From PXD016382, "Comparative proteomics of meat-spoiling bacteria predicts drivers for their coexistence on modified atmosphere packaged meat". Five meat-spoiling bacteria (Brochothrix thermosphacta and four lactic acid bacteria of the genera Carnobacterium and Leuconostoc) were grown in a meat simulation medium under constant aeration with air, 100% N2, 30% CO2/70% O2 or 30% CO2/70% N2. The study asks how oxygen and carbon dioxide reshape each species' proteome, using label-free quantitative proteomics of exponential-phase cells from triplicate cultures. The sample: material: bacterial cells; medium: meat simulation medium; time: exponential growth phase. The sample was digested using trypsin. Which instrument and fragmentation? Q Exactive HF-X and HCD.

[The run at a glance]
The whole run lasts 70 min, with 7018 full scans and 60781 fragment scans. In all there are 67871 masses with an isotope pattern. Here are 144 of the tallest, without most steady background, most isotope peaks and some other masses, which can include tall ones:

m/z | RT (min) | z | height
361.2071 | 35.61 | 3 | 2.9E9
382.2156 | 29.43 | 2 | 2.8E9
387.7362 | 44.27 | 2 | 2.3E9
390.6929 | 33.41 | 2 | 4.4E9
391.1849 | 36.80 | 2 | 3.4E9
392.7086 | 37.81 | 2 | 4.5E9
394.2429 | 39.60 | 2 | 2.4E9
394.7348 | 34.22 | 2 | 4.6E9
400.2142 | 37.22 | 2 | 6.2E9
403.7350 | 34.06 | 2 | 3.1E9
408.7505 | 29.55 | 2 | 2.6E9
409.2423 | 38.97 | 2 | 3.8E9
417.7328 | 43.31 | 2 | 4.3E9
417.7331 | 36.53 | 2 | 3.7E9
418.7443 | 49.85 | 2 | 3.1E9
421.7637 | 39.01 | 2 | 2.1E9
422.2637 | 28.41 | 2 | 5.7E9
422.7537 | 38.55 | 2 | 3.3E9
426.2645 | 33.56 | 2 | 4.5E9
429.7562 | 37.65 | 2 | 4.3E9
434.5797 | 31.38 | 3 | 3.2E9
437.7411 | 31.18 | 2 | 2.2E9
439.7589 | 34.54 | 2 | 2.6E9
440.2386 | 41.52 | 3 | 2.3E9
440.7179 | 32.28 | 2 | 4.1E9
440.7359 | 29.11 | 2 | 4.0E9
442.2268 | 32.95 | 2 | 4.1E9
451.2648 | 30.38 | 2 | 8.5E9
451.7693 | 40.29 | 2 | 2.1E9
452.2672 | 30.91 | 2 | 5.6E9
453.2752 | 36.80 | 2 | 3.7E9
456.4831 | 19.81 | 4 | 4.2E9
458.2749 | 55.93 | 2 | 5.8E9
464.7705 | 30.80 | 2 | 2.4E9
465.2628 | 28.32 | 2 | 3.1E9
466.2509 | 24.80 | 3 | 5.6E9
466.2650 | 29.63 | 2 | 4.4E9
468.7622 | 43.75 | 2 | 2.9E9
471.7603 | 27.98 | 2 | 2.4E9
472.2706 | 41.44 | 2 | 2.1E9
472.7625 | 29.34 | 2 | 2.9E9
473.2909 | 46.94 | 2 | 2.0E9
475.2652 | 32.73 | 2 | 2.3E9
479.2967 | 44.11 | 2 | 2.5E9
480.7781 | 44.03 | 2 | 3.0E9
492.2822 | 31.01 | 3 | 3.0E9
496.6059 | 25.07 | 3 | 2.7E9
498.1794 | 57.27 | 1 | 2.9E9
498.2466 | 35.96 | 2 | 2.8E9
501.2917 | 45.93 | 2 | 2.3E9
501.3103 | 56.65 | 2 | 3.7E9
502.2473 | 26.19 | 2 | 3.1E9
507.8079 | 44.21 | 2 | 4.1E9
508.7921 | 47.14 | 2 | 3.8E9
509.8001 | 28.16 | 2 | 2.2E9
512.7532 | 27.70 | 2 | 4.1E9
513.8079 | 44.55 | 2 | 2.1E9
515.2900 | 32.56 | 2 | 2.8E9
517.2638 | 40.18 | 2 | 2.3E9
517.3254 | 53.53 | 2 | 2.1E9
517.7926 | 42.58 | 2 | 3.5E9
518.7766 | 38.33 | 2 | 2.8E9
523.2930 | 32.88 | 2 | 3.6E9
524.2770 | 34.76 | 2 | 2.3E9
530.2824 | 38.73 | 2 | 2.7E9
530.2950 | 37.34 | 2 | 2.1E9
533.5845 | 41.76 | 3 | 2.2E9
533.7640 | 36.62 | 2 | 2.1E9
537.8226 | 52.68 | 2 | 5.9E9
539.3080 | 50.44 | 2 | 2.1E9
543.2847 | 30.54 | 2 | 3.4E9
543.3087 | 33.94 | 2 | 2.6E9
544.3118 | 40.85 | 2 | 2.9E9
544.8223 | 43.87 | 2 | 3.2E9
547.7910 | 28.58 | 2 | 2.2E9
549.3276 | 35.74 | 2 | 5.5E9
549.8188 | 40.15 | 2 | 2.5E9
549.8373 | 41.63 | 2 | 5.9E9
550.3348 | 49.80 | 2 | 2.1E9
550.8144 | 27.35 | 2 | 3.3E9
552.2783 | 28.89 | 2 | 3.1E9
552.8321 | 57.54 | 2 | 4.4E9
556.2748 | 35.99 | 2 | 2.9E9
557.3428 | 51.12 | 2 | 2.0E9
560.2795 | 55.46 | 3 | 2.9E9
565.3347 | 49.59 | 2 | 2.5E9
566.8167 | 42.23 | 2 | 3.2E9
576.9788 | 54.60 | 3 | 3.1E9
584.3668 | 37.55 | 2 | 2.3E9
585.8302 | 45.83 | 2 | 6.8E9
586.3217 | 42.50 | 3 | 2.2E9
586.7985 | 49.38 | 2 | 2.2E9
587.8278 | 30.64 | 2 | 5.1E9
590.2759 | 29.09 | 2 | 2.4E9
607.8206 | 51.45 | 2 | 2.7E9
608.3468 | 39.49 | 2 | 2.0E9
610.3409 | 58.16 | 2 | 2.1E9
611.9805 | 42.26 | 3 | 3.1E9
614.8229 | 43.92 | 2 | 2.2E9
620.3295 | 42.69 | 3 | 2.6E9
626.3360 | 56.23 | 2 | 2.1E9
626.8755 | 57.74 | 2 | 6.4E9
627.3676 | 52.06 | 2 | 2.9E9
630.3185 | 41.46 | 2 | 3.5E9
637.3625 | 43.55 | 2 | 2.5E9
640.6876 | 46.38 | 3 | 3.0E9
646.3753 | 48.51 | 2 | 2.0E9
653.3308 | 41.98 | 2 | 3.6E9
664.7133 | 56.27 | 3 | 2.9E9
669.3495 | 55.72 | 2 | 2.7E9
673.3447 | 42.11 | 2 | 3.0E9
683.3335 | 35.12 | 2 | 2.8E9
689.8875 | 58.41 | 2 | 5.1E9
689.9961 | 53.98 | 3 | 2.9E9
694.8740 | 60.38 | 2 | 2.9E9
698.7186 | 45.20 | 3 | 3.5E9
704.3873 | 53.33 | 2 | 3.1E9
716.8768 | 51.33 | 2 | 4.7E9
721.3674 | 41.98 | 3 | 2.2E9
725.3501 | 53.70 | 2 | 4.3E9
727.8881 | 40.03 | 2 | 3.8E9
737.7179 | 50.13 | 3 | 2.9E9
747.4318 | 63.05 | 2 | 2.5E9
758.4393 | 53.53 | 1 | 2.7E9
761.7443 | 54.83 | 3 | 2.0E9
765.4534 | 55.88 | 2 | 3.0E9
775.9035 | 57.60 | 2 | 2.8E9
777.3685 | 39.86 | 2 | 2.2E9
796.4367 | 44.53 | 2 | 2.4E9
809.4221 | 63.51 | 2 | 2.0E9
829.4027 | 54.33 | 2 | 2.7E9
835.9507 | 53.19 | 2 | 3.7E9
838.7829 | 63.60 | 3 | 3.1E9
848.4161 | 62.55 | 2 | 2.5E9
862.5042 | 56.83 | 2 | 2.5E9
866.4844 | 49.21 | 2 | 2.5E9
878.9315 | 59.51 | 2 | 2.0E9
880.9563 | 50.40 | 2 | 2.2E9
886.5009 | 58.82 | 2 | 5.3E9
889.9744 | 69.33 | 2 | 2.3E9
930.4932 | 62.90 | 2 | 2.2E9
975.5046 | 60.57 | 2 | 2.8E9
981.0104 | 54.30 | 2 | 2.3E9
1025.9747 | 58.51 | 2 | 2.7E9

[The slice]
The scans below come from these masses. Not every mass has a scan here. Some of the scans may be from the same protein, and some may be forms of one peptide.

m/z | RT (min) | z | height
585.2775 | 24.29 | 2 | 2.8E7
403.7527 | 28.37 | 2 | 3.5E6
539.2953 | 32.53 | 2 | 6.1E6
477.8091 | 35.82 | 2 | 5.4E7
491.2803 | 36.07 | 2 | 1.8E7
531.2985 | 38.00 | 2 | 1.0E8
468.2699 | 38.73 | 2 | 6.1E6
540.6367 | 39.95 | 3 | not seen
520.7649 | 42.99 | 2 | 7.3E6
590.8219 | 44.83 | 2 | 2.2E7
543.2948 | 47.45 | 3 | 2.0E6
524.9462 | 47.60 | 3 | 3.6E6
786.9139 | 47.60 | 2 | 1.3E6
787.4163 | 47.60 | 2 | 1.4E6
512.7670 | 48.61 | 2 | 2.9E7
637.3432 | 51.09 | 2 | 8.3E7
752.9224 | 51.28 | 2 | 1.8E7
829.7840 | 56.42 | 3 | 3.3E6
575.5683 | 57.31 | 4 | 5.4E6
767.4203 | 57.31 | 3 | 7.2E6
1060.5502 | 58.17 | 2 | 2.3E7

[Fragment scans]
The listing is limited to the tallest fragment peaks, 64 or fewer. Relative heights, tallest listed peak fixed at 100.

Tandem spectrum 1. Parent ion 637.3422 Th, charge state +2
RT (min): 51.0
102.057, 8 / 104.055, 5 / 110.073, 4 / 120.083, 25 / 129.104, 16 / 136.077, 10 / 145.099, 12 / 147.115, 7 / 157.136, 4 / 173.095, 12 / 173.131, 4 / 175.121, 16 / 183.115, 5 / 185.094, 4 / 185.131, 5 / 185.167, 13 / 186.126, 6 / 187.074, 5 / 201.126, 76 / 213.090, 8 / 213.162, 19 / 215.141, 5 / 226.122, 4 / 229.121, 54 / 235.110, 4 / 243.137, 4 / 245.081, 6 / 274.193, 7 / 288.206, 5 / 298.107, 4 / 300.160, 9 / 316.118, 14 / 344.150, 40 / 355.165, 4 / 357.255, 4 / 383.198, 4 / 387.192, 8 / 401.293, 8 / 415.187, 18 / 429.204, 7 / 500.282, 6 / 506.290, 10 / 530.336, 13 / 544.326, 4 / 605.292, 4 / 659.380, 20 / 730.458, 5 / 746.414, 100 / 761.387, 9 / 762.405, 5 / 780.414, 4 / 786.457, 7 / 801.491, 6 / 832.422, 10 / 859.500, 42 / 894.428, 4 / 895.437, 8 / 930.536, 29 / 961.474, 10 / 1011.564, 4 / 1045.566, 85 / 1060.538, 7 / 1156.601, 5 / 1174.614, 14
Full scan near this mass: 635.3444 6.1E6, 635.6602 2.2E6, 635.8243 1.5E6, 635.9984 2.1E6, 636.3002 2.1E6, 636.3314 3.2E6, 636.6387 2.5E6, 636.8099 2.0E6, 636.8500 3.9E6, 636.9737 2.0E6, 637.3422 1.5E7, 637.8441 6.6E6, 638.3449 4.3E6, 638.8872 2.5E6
Best match: VEDALSEELLR, probability 0.99
Fragment annotation:
102.06  imm E
157.14  internal AL-CO
175.12  y1
185.13  internal AL
187.07  internal DA
201.13  a2
215.14  internal EL-CO
229.12  b2
243.14  internal EL
245.08  internal ED
288.21  y2
298.11  internal EDA-H2O
300.16  internal DAL
316.12  internal EDA
344.15  b3
387.19  a4
401.29  y3
415.19  b4
429.20  internal EDAL
530.34  y4
659.38  y5
746.41  y6
859.50  y7
930.54  y8
1045.57  y9
1156.60  y10-H2O
1174.61  y10

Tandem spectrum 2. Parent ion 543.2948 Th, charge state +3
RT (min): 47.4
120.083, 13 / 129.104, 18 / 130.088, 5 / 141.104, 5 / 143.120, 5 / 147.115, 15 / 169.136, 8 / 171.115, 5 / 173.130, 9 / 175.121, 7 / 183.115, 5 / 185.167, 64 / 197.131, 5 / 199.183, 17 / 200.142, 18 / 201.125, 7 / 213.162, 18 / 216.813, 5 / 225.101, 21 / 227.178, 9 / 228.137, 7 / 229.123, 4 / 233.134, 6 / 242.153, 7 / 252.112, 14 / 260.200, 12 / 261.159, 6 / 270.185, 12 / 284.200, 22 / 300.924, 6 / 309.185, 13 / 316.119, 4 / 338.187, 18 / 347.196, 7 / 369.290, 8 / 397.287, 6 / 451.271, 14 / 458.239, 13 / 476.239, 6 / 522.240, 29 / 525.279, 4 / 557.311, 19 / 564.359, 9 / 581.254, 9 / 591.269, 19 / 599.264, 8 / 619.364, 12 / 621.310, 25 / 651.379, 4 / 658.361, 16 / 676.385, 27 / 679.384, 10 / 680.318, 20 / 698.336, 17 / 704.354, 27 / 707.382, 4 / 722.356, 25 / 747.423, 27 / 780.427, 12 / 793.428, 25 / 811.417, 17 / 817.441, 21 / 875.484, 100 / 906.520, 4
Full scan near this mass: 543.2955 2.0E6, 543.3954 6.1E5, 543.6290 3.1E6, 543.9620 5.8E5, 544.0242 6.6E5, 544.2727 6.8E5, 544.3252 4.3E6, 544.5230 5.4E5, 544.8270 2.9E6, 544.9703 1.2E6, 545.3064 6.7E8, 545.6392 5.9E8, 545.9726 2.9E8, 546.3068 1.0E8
Best match: NHPYSVILLDEAEK, probability 0.90
Fragment annotation:
129.10  y1-H2O
130.09  y1-NH3
147.12  y1
252.11  b2
347.20  y3
476.24  y4
581.25  b5-H2O
591.27  y5
599.26  b5
680.32  b6-H2O
698.34  b6
704.35  y6
811.42  b7
817.44  y7

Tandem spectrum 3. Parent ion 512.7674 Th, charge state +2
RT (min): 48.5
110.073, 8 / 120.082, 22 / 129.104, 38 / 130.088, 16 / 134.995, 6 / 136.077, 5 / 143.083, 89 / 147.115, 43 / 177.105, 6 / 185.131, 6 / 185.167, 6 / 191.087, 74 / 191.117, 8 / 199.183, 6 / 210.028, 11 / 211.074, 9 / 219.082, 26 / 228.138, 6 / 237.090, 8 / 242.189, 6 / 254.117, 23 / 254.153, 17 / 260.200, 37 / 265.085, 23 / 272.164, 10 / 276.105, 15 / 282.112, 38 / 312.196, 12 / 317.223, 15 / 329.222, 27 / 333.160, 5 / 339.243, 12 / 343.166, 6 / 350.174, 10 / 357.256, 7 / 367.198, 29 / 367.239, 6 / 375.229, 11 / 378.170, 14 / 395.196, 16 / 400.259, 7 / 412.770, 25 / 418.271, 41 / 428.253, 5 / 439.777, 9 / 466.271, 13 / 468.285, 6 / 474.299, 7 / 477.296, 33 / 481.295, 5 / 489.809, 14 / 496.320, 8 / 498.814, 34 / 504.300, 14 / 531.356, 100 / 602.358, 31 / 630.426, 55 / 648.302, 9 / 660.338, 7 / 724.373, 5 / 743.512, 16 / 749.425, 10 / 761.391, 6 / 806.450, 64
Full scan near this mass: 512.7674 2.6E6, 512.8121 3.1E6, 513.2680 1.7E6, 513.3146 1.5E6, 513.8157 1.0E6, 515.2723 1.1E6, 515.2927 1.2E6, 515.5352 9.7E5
Best match: SMGFGAVDLK, probability 0.99
Fragment annotation:
120.08  imm F
129.10  y1-H2O
130.09  y1-NH3
147.12  y1
191.09  a2
219.08  b2
228.14  internal GAV
242.19  y2-H2O
260.20  y2
276.11  b3
333.16  internal GFGA
343.17  internal GAVD
375.23  y3
474.30  y4
602.36  y6
749.43  y7
806.45  y8

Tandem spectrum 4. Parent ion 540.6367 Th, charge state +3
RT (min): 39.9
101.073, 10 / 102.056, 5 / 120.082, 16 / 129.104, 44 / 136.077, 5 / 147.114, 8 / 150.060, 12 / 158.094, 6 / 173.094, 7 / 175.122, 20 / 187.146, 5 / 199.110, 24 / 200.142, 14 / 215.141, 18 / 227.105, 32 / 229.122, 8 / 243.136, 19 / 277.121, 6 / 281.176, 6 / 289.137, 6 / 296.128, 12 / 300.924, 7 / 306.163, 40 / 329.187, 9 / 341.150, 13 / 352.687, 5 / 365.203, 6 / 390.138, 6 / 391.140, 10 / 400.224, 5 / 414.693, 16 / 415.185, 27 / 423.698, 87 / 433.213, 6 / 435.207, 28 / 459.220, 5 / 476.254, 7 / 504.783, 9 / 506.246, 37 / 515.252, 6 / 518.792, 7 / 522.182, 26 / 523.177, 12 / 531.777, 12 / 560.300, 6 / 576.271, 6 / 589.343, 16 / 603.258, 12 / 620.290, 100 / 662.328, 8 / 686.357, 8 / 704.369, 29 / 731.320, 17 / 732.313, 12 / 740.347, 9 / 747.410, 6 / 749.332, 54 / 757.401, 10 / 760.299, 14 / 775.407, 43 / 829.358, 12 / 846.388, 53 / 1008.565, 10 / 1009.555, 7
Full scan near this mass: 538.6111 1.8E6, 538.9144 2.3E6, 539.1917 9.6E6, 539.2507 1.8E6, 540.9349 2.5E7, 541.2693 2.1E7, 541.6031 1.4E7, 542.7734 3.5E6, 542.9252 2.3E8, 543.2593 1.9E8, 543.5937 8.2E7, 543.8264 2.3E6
Best match: not identified

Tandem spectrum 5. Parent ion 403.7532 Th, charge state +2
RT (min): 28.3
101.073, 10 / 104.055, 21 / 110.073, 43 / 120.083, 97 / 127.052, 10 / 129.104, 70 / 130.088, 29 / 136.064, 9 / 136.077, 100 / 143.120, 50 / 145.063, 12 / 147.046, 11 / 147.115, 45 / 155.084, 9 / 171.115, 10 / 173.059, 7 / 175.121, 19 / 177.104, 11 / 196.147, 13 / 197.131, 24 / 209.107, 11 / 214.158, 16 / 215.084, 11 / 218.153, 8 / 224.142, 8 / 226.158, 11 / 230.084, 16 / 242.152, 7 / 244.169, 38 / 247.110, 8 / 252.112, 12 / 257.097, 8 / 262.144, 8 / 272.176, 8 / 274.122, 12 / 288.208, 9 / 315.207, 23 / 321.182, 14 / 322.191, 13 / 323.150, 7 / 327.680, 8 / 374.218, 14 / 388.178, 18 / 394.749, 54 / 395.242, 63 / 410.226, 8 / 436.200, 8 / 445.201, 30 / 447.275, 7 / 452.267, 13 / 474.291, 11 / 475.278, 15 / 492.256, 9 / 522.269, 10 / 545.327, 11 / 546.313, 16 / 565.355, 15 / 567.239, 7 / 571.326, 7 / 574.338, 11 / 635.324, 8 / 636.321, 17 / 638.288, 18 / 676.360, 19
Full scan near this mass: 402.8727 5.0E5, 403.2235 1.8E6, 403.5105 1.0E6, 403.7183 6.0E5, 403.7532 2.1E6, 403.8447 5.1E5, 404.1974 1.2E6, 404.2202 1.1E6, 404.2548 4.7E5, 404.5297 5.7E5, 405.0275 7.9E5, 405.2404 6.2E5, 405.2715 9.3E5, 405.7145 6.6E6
Best match: QLIHAPK, probability 0.99
Fragment annotation:
101.07  a1
110.07  imm H
129.10  y1-H2O
130.09  y1-NH3
147.12  y1
214.16  a2
224.14  b2-H2O
226.16  y2-H2O
242.15  b2
244.17  y2
315.21  y3
322.19  internal IHA
394.75  precursor-H2O 2+
395.24  precursor-NH3 2+
452.27  y4
474.29  b4-H2O
545.33  b5-H2O
546.31  b5-NH3
565.36  y5

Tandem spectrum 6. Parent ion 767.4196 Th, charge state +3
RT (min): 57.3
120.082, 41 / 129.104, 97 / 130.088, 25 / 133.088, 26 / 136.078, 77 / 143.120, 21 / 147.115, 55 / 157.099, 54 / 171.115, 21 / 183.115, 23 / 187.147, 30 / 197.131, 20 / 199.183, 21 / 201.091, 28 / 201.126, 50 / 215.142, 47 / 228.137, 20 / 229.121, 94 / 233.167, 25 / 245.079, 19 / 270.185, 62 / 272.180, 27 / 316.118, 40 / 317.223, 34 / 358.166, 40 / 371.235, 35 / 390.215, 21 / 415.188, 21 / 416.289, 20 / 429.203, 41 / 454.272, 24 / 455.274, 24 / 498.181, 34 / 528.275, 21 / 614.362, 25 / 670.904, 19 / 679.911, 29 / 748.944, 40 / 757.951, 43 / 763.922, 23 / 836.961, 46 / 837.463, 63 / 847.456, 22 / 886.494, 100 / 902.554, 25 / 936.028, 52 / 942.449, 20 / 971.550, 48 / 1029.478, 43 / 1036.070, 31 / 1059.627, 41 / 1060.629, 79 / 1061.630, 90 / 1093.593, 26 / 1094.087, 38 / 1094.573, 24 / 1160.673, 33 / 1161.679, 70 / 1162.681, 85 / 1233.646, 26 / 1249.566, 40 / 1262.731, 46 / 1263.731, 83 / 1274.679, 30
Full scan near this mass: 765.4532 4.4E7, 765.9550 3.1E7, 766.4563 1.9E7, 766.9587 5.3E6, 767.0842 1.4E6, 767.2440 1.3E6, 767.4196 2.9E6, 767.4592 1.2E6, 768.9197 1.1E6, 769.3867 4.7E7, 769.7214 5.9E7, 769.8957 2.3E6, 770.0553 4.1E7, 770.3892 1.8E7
Best match: LDEAVVFDSLTKDELHQIVK selected as M+1, probability 0.90
Fragment annotation:
120.08  imm F
129.10  y1-H2O
130.09  y1-NH3
147.12  y1
201.13  a2
229.12  b2
270.19  internal AVV
316.12  internal DEA
358.17  b3
415.19  internal DEAV
429.20  b4
528.28  b5
836.96  y14 2+
837.46  y14 2+ 13C
886.49  y15 2+
936.03  y16 2+
971.55  y17 2+
1036.07  y18 2+
1093.59  y19 2+
1094.09  y19 2+ 13C

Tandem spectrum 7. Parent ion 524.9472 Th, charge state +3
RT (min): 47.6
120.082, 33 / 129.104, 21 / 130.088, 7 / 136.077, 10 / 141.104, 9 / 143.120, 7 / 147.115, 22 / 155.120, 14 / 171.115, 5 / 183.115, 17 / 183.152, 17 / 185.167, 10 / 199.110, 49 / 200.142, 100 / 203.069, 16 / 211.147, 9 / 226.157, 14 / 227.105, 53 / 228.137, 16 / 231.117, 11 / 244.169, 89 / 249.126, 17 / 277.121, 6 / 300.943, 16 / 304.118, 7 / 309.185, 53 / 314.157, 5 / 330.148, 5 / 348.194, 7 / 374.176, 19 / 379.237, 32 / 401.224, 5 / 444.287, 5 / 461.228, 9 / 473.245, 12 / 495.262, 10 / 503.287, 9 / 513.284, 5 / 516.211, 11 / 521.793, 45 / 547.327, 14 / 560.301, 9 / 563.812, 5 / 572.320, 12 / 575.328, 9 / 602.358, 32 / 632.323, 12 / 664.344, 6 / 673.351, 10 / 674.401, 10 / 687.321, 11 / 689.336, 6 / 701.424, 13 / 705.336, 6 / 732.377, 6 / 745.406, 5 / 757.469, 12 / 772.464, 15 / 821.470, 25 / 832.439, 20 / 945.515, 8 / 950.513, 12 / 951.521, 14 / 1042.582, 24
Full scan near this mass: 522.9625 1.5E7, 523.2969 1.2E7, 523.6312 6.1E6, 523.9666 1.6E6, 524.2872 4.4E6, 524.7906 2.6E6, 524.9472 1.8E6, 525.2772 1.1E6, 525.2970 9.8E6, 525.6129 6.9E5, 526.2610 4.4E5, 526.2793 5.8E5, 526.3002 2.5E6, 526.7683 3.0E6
Best match: NISDTPLSLHFSNK, probability 0.99
Fragment annotation:
120.08  imm F
129.10  y1-H2O
130.09  y1-NH3
147.12  y1
200.14  a2
228.14  b2
304.12  internal SDT
348.19  y3
495.26  y4
513.28  y9-NH3 2+
521.79  y9 2+
563.81  y10-NH3 2+
572.32  y10 2+
632.32  y5
664.34  y12-H2O 2+
673.35  y12 2+
745.41  y6
832.44  y7
945.52  y8
1042.58  y9
Probably co-isolated: EFAVVNLEK/2 at m/z 524.79, with b2 277.12, y4 503.29, y5 602.36, y6 701.42, y7 772.46

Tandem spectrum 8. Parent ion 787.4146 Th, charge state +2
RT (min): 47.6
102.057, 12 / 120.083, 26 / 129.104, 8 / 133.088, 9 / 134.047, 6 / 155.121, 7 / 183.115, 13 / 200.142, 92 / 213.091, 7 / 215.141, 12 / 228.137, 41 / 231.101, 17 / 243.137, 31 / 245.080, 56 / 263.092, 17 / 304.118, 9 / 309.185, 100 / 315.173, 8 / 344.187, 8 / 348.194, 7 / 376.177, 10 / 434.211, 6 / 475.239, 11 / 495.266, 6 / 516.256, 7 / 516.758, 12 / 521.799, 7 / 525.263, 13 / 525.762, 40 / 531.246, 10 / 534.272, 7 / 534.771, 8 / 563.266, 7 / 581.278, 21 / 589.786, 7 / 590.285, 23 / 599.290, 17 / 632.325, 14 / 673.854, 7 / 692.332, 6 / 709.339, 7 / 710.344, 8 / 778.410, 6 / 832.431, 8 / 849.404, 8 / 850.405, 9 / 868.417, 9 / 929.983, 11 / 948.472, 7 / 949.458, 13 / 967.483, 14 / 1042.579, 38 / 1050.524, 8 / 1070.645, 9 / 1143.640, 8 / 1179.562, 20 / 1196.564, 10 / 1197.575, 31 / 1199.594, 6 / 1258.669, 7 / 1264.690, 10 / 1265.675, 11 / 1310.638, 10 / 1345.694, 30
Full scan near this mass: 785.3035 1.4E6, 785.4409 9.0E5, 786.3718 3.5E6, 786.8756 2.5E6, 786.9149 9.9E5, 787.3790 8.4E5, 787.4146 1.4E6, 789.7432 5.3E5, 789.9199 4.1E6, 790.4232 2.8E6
Best match: NISDTPLSLHFSNK selected as M+1, probability 0.90
Fragment annotation:
120.08  imm F
129.10  y1-H2O
200.14  a2
228.14  b2
304.12  internal SDT
315.17  b3
348.19  y3
495.27  y4
521.80  y9 2+
531.25  b5
632.33  y5
778.41  precursor-NH3 2+
832.43  y7
1042.58  y9
1143.64  y10
1258.67  y11
1345.69  y12

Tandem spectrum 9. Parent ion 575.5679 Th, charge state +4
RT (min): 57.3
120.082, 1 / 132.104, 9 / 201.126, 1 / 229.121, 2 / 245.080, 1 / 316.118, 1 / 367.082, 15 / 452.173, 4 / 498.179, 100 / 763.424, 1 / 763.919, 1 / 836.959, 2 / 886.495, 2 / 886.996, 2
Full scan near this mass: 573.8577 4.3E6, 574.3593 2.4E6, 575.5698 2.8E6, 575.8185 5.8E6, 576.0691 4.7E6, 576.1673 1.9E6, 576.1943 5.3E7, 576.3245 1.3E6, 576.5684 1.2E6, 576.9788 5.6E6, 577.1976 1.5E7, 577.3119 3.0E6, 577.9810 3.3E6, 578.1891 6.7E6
Best match: LDEAVVFDSLTKDELHQIVK, probability 0.60
Fragment annotation:
120.08  imm F
201.13  a2
229.12  b2
763.42  y13 2+
763.92  y13 2+ 13C
836.96  y14 2+
886.50  y15 2+
887.00  y15 2+ 13C

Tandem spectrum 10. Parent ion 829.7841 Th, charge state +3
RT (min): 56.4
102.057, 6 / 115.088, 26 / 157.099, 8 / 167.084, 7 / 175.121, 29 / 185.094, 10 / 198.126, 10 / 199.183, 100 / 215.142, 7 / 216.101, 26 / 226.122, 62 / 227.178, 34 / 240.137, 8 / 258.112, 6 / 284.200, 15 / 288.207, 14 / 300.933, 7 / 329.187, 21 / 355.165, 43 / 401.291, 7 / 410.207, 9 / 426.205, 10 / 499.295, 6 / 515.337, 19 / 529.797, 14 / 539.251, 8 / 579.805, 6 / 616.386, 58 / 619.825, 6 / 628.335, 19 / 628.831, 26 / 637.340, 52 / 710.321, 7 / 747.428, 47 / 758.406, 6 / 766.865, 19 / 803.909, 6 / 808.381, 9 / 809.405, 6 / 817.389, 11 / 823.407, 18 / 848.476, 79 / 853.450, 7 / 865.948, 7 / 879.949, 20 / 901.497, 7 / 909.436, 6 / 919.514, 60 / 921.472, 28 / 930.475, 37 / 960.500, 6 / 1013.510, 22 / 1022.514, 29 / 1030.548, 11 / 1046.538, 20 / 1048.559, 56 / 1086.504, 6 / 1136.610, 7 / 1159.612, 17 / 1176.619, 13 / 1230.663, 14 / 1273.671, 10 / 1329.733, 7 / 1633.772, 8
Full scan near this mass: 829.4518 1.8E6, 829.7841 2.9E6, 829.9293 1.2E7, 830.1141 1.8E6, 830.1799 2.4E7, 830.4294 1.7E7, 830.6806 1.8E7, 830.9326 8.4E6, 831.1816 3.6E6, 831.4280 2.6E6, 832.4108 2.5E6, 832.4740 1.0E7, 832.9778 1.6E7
Best match: ITPAAIDVVASAGFDPEYGARPIR selected as M+1, probability 0.90
Fragment annotation:
102.06  imm E
175.12  y1
215.14  b2
284.20  a3
288.21  y2
529.80  y9 2+
803.91  y15 2+
853.45  y16 2+
960.50  y18 2+
1136.61  y22 2+

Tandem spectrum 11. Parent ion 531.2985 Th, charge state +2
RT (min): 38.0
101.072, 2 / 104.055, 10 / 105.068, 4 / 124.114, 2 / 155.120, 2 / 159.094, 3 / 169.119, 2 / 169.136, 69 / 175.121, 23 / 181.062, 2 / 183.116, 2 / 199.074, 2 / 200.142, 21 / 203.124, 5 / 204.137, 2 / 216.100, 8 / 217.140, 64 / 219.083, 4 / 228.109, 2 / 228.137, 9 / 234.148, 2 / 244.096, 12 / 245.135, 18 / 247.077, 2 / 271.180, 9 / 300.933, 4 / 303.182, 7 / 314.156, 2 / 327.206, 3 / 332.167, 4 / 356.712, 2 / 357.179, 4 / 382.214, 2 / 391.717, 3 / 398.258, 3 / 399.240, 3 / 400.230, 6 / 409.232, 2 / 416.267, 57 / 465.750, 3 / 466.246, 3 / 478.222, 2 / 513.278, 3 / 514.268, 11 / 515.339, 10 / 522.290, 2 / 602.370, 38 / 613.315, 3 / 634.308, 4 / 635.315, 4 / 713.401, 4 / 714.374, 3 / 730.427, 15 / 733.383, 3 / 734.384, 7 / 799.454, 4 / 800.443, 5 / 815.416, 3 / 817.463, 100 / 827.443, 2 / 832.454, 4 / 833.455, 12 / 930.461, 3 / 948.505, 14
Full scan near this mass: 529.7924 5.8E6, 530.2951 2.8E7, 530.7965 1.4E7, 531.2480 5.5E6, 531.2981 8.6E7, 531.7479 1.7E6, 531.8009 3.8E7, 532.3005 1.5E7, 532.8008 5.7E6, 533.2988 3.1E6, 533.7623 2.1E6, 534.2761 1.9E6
Best match: LMSQSVLQR, probability 0.99
Fragment annotation:
101.07  imm Q
104.06  imm M
175.12  y1
216.10  internal SQ
217.14  a2
219.08  internal MS
245.14  b2
303.18  y2
314.16  b3-H2O
332.17  b3
356.71  y6-H2O 2+
398.26  y3-H2O
399.24  y3-NH3
400.23  y7-H2O 2+
409.23  y7 2+
416.27  y3
465.75  y8-H2O 2+
466.25  y8-NH3 2+
515.34  y4
522.29  precursor-H2O 2+
602.37  y5
713.40  y6-NH3
730.43  y6
799.45  y7-H2O
800.44  y7-NH3
817.46  y7
948.51  y8
Probably co-isolated: NIVVGVDESK/2 at m/z 530.29, with b2 228.14, y2 234.15, b3 327.21, y4 478.22, y6 634.31, y7 733.38, y8 832.45

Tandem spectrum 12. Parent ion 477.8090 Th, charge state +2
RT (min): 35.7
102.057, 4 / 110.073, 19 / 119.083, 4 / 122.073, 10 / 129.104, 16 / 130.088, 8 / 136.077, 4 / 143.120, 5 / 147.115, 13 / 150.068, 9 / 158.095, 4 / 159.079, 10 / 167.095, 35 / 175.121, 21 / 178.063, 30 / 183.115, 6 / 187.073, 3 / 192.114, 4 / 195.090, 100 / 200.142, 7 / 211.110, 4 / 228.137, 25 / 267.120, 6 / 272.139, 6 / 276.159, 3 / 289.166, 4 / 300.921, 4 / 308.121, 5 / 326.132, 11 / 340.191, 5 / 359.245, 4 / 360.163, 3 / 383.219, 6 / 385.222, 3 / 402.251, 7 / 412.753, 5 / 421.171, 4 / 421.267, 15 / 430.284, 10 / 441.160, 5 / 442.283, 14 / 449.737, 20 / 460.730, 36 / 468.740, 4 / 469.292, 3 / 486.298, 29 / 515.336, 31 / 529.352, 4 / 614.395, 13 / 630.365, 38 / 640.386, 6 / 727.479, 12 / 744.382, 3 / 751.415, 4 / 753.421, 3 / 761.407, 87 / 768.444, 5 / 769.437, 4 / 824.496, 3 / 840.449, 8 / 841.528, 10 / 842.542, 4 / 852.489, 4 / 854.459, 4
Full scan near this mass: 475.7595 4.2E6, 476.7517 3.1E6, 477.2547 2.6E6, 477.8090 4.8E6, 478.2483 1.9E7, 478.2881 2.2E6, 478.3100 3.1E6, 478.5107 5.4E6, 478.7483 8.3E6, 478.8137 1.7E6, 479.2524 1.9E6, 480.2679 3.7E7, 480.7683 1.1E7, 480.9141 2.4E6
Best match: INIKPLEK, probability 0.99
Fragment annotation:
102.06  imm E
129.10  y1-H2O
130.09  y1-NH3
147.12  y1
200.14  a2
211.11  b2-NH3
228.14  b2
276.16  y2
412.75  y7-NH3 2+
421.27  y7 2+
469.29  precursor-NH3 2+
486.30  y4
614.40  y5
727.48  y6
824.50  y7-NH3
841.53  y7
Probably co-isolated: GHMDLLNR/2 at m/z 478.25, with y1 175.12, b2 195.09, y2 289.17, b3 326.13, y3 402.25, b4 441.16, y4 515.34, y5 630.37, y6 761.41

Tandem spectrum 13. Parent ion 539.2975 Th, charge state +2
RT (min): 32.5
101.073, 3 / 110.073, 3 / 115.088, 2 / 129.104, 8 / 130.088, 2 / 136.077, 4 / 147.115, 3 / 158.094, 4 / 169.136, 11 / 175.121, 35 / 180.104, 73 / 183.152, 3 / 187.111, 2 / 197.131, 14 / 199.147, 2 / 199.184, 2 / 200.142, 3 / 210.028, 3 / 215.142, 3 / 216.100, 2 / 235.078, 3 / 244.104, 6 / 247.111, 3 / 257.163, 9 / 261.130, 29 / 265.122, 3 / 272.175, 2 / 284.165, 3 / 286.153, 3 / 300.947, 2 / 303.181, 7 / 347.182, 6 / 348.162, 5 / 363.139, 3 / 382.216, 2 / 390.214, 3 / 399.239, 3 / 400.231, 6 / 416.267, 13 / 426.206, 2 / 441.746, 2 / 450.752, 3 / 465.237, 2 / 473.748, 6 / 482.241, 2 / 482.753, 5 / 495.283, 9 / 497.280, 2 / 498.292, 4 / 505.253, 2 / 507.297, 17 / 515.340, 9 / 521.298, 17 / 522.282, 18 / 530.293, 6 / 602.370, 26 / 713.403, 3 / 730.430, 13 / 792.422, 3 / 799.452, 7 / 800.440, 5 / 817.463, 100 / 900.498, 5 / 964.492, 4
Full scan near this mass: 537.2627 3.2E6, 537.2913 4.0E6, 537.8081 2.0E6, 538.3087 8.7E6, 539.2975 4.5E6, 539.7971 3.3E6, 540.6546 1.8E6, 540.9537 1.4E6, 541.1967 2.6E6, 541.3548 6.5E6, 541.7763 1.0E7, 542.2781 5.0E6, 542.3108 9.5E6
Compared with scan 11, the neutral mass is about 16.00 Da heavier. Recurring here: scan 11's y1, y2, y3, y4, y5, y6 and y7. Shifted by that mass: scan 11's b2 to 261.13, b3 to 348.16, y8 to 964.49.
Best match: LM[+15.9949]SQSVLQR, probability 0.99
Fragment annotation:
101.07  imm Q
158.09  y1-NH3
175.12  y1
187.11  internal SV
197.13  b2-CH4SO
216.10  internal SQ
235.08  internal M[+15.9949]S
261.13  b2
284.17  b3-CH4SO
286.15  y2-NH3
303.18  y2
348.16  b3
363.14  internal M[+15.9949]SQ
399.24  y3-NH3
400.23  y7-H2O 2+
416.27  y3
450.75  y8-CH4SO 2+
473.75  y8-H2O 2+
482.75  y8 2+
507.30  precursor-CH4SO 2+
515.34  y4
530.29  precursor-H2O 2+
602.37  y5
713.40  y6-NH3
730.43  y6
799.45  y7-H2O
800.44  y7-NH3
817.46  y7
900.50  y8-CH4SO
964.49  y8

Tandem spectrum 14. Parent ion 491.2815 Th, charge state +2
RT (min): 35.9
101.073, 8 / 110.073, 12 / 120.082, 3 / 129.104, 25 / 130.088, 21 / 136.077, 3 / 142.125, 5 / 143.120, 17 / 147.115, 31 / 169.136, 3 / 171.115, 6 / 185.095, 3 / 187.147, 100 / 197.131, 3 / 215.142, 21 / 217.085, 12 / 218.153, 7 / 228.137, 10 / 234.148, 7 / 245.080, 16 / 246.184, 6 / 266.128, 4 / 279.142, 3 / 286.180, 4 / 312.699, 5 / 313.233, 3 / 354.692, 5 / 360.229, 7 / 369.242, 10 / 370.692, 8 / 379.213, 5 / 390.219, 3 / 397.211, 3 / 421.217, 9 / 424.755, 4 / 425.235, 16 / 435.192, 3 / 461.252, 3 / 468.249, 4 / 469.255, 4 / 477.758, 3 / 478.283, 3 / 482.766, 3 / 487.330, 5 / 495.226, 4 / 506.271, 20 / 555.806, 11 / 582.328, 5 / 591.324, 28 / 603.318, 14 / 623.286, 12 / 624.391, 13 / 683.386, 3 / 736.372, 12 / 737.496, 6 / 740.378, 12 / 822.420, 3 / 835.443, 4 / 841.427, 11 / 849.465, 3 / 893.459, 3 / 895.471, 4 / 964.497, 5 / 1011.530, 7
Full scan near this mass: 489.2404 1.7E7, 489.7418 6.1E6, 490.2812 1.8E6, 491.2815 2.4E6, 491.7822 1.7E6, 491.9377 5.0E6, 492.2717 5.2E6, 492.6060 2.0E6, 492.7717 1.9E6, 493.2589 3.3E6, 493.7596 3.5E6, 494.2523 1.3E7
Best match: DELHQIVK, probability 0.90
Fragment annotation:
101.07  imm Q
110.07  imm H
129.10  y1-H2O
130.09  y1-NH3
147.12  y1
217.09  a2
245.08  b2
246.18  y2
312.70  y5 2+
369.24  y6 2+
379.21  internal LHQ
424.76  y7-H2O 2+
478.28  internal HQIV
482.77  precursor-NH3 2+
487.33  y4
495.23  b4
623.29  b5
624.39  y5
736.37  b6
835.44  b7

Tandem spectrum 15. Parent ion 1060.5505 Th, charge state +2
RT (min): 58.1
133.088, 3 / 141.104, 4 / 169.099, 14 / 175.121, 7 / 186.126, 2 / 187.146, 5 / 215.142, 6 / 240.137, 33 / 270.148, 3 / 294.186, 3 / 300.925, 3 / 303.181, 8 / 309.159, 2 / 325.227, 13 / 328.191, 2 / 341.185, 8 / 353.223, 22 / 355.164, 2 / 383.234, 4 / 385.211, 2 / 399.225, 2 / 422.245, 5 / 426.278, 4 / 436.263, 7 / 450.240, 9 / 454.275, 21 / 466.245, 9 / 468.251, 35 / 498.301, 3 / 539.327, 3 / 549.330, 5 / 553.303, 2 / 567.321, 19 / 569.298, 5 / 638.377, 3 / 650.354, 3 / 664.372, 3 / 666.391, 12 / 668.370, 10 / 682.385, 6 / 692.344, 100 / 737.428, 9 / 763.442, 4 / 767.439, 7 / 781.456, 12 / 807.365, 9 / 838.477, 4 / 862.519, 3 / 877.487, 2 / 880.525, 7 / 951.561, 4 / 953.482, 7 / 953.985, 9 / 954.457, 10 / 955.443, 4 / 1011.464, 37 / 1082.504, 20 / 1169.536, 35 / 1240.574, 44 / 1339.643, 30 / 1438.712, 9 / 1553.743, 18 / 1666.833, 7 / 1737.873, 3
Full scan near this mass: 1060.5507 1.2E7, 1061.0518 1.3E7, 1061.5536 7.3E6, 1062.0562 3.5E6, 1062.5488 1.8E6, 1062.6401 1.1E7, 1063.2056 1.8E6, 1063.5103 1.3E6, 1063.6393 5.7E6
Best match: ITPAAIDVVASAGFDPEYGAR, probability 0.99
Fragment annotation:
141.10  internal PA-CO
169.10  internal PA
175.12  y1
187.15  a2
215.14  b2
240.14  internal PAA
270.15  internal TPA
294.19  b3-H2O
303.18  y3
328.19  internal IDV
341.19  internal TPAA
353.22  internal PAAI
383.23  b4
385.21  internal DVVA
426.28  a5
436.26  b5-H2O
454.28  b5
466.25  y4
468.25  internal PAAID
567.32  internal PAAIDV
664.37  b7-H2O
682.39  b7
692.34  y6
763.44  b8-H2O
781.46  b8
807.37  y7
862.52  b9-H2O
880.53  b9
951.56  b10
953.48  y19 2+
953.99  y19 2+ 13C
1011.46  y9
1082.50  y10
1169.54  y11
1240.57  y12
1339.64  y13
1438.71  y14
1553.74  y15
1666.83  y16
1737.87  y17

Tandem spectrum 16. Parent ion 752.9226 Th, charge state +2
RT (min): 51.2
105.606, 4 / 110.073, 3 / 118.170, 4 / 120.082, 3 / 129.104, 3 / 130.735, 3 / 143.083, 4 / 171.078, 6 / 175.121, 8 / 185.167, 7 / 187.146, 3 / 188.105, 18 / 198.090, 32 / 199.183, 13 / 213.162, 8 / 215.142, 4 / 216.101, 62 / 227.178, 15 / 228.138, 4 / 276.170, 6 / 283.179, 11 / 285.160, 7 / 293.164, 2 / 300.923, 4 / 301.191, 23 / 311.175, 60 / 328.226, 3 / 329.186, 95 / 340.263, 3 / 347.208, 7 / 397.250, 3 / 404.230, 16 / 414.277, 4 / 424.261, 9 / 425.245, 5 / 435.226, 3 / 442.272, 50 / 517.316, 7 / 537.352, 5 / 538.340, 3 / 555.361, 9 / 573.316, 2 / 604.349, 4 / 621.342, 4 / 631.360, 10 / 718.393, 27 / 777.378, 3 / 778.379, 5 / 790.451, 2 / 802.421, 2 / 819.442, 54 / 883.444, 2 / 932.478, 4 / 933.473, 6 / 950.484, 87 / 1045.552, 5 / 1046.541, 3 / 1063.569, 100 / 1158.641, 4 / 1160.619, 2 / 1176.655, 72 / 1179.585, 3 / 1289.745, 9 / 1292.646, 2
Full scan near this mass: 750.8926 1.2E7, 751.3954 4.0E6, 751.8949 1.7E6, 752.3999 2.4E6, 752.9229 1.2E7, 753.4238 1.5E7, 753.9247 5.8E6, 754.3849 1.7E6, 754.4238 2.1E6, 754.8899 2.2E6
Best match: NTIIIMTSNLGATR, probability 0.99
Fragment annotation:
175.12  y1
187.15  internal TI-CO
188.11  a2
198.09  b2-H2O
199.18  internal II-CO
215.14  internal TI
216.10  b2
227.18  internal II
228.14  internal NL
276.17  y2
285.16  internal NLG
301.19  a3
311.18  b3-H2O
328.23  internal TII
329.19  b3
340.26  internal III
347.21  y3
404.23  y4
414.28  a4
424.26  b4-H2O
425.25  b4-NH3
442.27  b4
517.32  y5
537.35  b5-H2O
555.36  b5
631.36  y6
718.39  y7
802.42  y8-NH3
819.44  y8
932.48  y9-H2O
950.48  y9
1045.55  y10-H2O
1046.54  y10-NH3
1063.57  y10
1158.64  b11
1176.66  y11
1289.75  y12

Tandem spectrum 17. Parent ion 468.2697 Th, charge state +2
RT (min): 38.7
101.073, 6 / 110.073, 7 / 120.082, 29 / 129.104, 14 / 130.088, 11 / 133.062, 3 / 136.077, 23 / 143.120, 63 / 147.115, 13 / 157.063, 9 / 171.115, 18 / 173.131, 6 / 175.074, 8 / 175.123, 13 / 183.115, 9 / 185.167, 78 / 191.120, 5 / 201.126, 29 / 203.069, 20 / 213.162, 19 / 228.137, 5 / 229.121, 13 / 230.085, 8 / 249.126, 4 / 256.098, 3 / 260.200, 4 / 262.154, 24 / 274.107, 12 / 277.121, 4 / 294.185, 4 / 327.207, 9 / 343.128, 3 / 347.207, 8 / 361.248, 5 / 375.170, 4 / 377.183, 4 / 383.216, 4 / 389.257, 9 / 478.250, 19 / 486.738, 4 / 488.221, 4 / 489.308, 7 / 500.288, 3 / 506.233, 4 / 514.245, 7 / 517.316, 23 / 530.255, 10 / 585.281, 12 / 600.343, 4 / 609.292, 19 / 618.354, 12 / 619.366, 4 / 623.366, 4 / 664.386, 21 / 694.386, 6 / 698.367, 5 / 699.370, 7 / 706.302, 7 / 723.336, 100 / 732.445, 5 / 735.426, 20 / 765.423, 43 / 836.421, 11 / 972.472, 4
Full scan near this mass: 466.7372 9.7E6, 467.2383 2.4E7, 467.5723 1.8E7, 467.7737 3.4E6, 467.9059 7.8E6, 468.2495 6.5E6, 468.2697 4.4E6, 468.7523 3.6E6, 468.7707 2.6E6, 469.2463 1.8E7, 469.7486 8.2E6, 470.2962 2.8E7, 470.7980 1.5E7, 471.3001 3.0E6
Best match: AVFEQTLK, probability 0.99
Fragment annotation:
101.07  imm Q
120.08  imm F
129.10  y1-H2O
130.09  y1-NH3
143.12  a2
147.12  y1
171.12  b2
260.20  y2
361.25  y3
383.22  y6 2+
489.31  y4
506.23  internal FEQT
600.34  y5-H2O
618.35  y5
765.42  y6
Probably co-isolated: LDISGSELAHDSR/3 at m/z 467.24, with y1 175.12, b2 229.12, y2 262.15, y3 377.18, y4 514.25, y5 585.28, y6 698.37

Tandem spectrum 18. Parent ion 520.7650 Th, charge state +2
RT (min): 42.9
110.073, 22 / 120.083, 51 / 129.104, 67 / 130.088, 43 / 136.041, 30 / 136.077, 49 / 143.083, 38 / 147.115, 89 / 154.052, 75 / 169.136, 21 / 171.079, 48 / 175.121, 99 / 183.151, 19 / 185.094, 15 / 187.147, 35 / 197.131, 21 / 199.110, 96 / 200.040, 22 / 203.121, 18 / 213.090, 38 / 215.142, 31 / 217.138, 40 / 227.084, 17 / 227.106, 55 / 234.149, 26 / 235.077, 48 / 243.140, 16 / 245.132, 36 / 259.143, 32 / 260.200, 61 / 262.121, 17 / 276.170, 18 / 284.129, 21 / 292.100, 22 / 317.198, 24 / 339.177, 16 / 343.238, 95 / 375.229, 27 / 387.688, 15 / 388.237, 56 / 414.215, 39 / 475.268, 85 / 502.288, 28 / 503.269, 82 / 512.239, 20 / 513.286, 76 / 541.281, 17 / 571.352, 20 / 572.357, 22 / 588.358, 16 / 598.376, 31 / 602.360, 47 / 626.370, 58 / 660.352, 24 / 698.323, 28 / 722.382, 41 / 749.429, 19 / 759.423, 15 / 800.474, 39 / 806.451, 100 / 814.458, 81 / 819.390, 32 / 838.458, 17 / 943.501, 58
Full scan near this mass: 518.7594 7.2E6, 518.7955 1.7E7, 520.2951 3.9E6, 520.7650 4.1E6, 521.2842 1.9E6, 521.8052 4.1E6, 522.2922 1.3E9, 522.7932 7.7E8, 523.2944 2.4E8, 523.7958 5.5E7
Against scan 3, this peptide measures about 16.00 Da heavier. Shared peaks include that scan's y1, y2, y3, y6, y7 and y8. Shifted by that mass: that scan's b2 to 235.08, b3 to 292.10.
Best match: SM[+15.9949]GFGAVDLK, probability 0.99
Fragment annotation:
120.08  imm F
129.10  y1-H2O
130.09  y1-NH3
147.12  y1
171.08  b2-CH4SO
235.08  b2
260.20  y2
262.12  internal GFG
292.10  b3
375.23  y3
602.36  y6
749.43  y7
806.45  y8

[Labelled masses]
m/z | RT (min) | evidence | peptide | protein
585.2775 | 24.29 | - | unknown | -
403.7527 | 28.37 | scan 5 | QLIHAPK | recF
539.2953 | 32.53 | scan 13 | LM[+15.9949]SQSVLQR | ATP-dependent Clp protease ATP-binding subunit (A0AB35FZZ1)
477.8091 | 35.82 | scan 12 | INIKPLEK | ATP-dependent Clp protease ATP-binding subunit (A0AB35FZZ1)
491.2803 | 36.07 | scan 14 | DELHQIVK | ATP-dependent Clp protease ATP-binding subunit (A0AB35FZZ1)
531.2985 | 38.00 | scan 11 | LMSQSVLQR | ATP-dependent Clp protease ATP-binding subunit (A0AB35FZZ1)
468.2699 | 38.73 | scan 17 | AVFEQTLK | recF
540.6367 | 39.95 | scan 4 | unknown | -
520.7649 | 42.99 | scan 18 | SM[+15.9949]GFGAVDLK | ATP-dependent Clp protease ATP-binding subunit (A0AB35FZZ1)
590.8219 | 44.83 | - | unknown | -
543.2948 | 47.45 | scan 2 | NHPYSVILLDEAEK | ATP-dependent Clp protease ATP-binding subunit (A0AB35FZZ1)
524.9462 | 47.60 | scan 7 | NISDTPLSLHFSNK | recF
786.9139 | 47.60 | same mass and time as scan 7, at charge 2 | NISDTPLSLHFSNK | recF
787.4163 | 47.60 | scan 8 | NISDTPLSLHFSNK selected as M+1 | recF
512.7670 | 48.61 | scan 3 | SMGFGAVDLK | ATP-dependent Clp protease ATP-binding subunit (A0AB35FZZ1)
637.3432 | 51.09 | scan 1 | VEDALSEELLR | ATP-dependent Clp protease ATP-binding subunit (A0AB35FZZ1)
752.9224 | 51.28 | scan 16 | NTIIIMTSNLGATR | ATP-dependent Clp protease ATP-binding subunit (A0AB35FZZ1)
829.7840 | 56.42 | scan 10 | ITPAAIDVVASAGFDPEYGARPIR selected as M+1 | ATP-dependent Clp protease ATP-binding subunit (A0AB35FZZ1)
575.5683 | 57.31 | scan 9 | LDEAVVFDSLTKDELHQIVK (uncertain) | ATP-dependent Clp protease ATP-binding subunit (A0AB35FZZ1), if the peptide is right
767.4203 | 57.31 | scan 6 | LDEAVVFDSLTKDELHQIVK selected as M+1 | ATP-dependent Clp protease ATP-binding subunit (A0AB35FZZ1)
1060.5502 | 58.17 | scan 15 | ITPAAIDVVASAGFDPEYGAR | ATP-dependent Clp protease ATP-binding subunit (A0AB35FZZ1)

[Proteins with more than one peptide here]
- Scans 1, 2, 3, 6, 10, 11, 12, 13, 14, 15, 16 and 18: 10 peptides of ATP-dependent Clp protease ATP-binding subunit (KII88_06655, A0AB35FZZ1). These scans cover residues 617-630, 660-673, 679-688, 714-742, 752-775, 782-792 and 812-819 of its 824 residues. Scan 9 may belong here too.
- Scans 5, 7, 8 and 17: 3 peptides of DNA replication and repair protein RecF (recF, A0AB35FZG3). These scans cover residues 77-90, 242-249 and 353-359 of its 375 residues.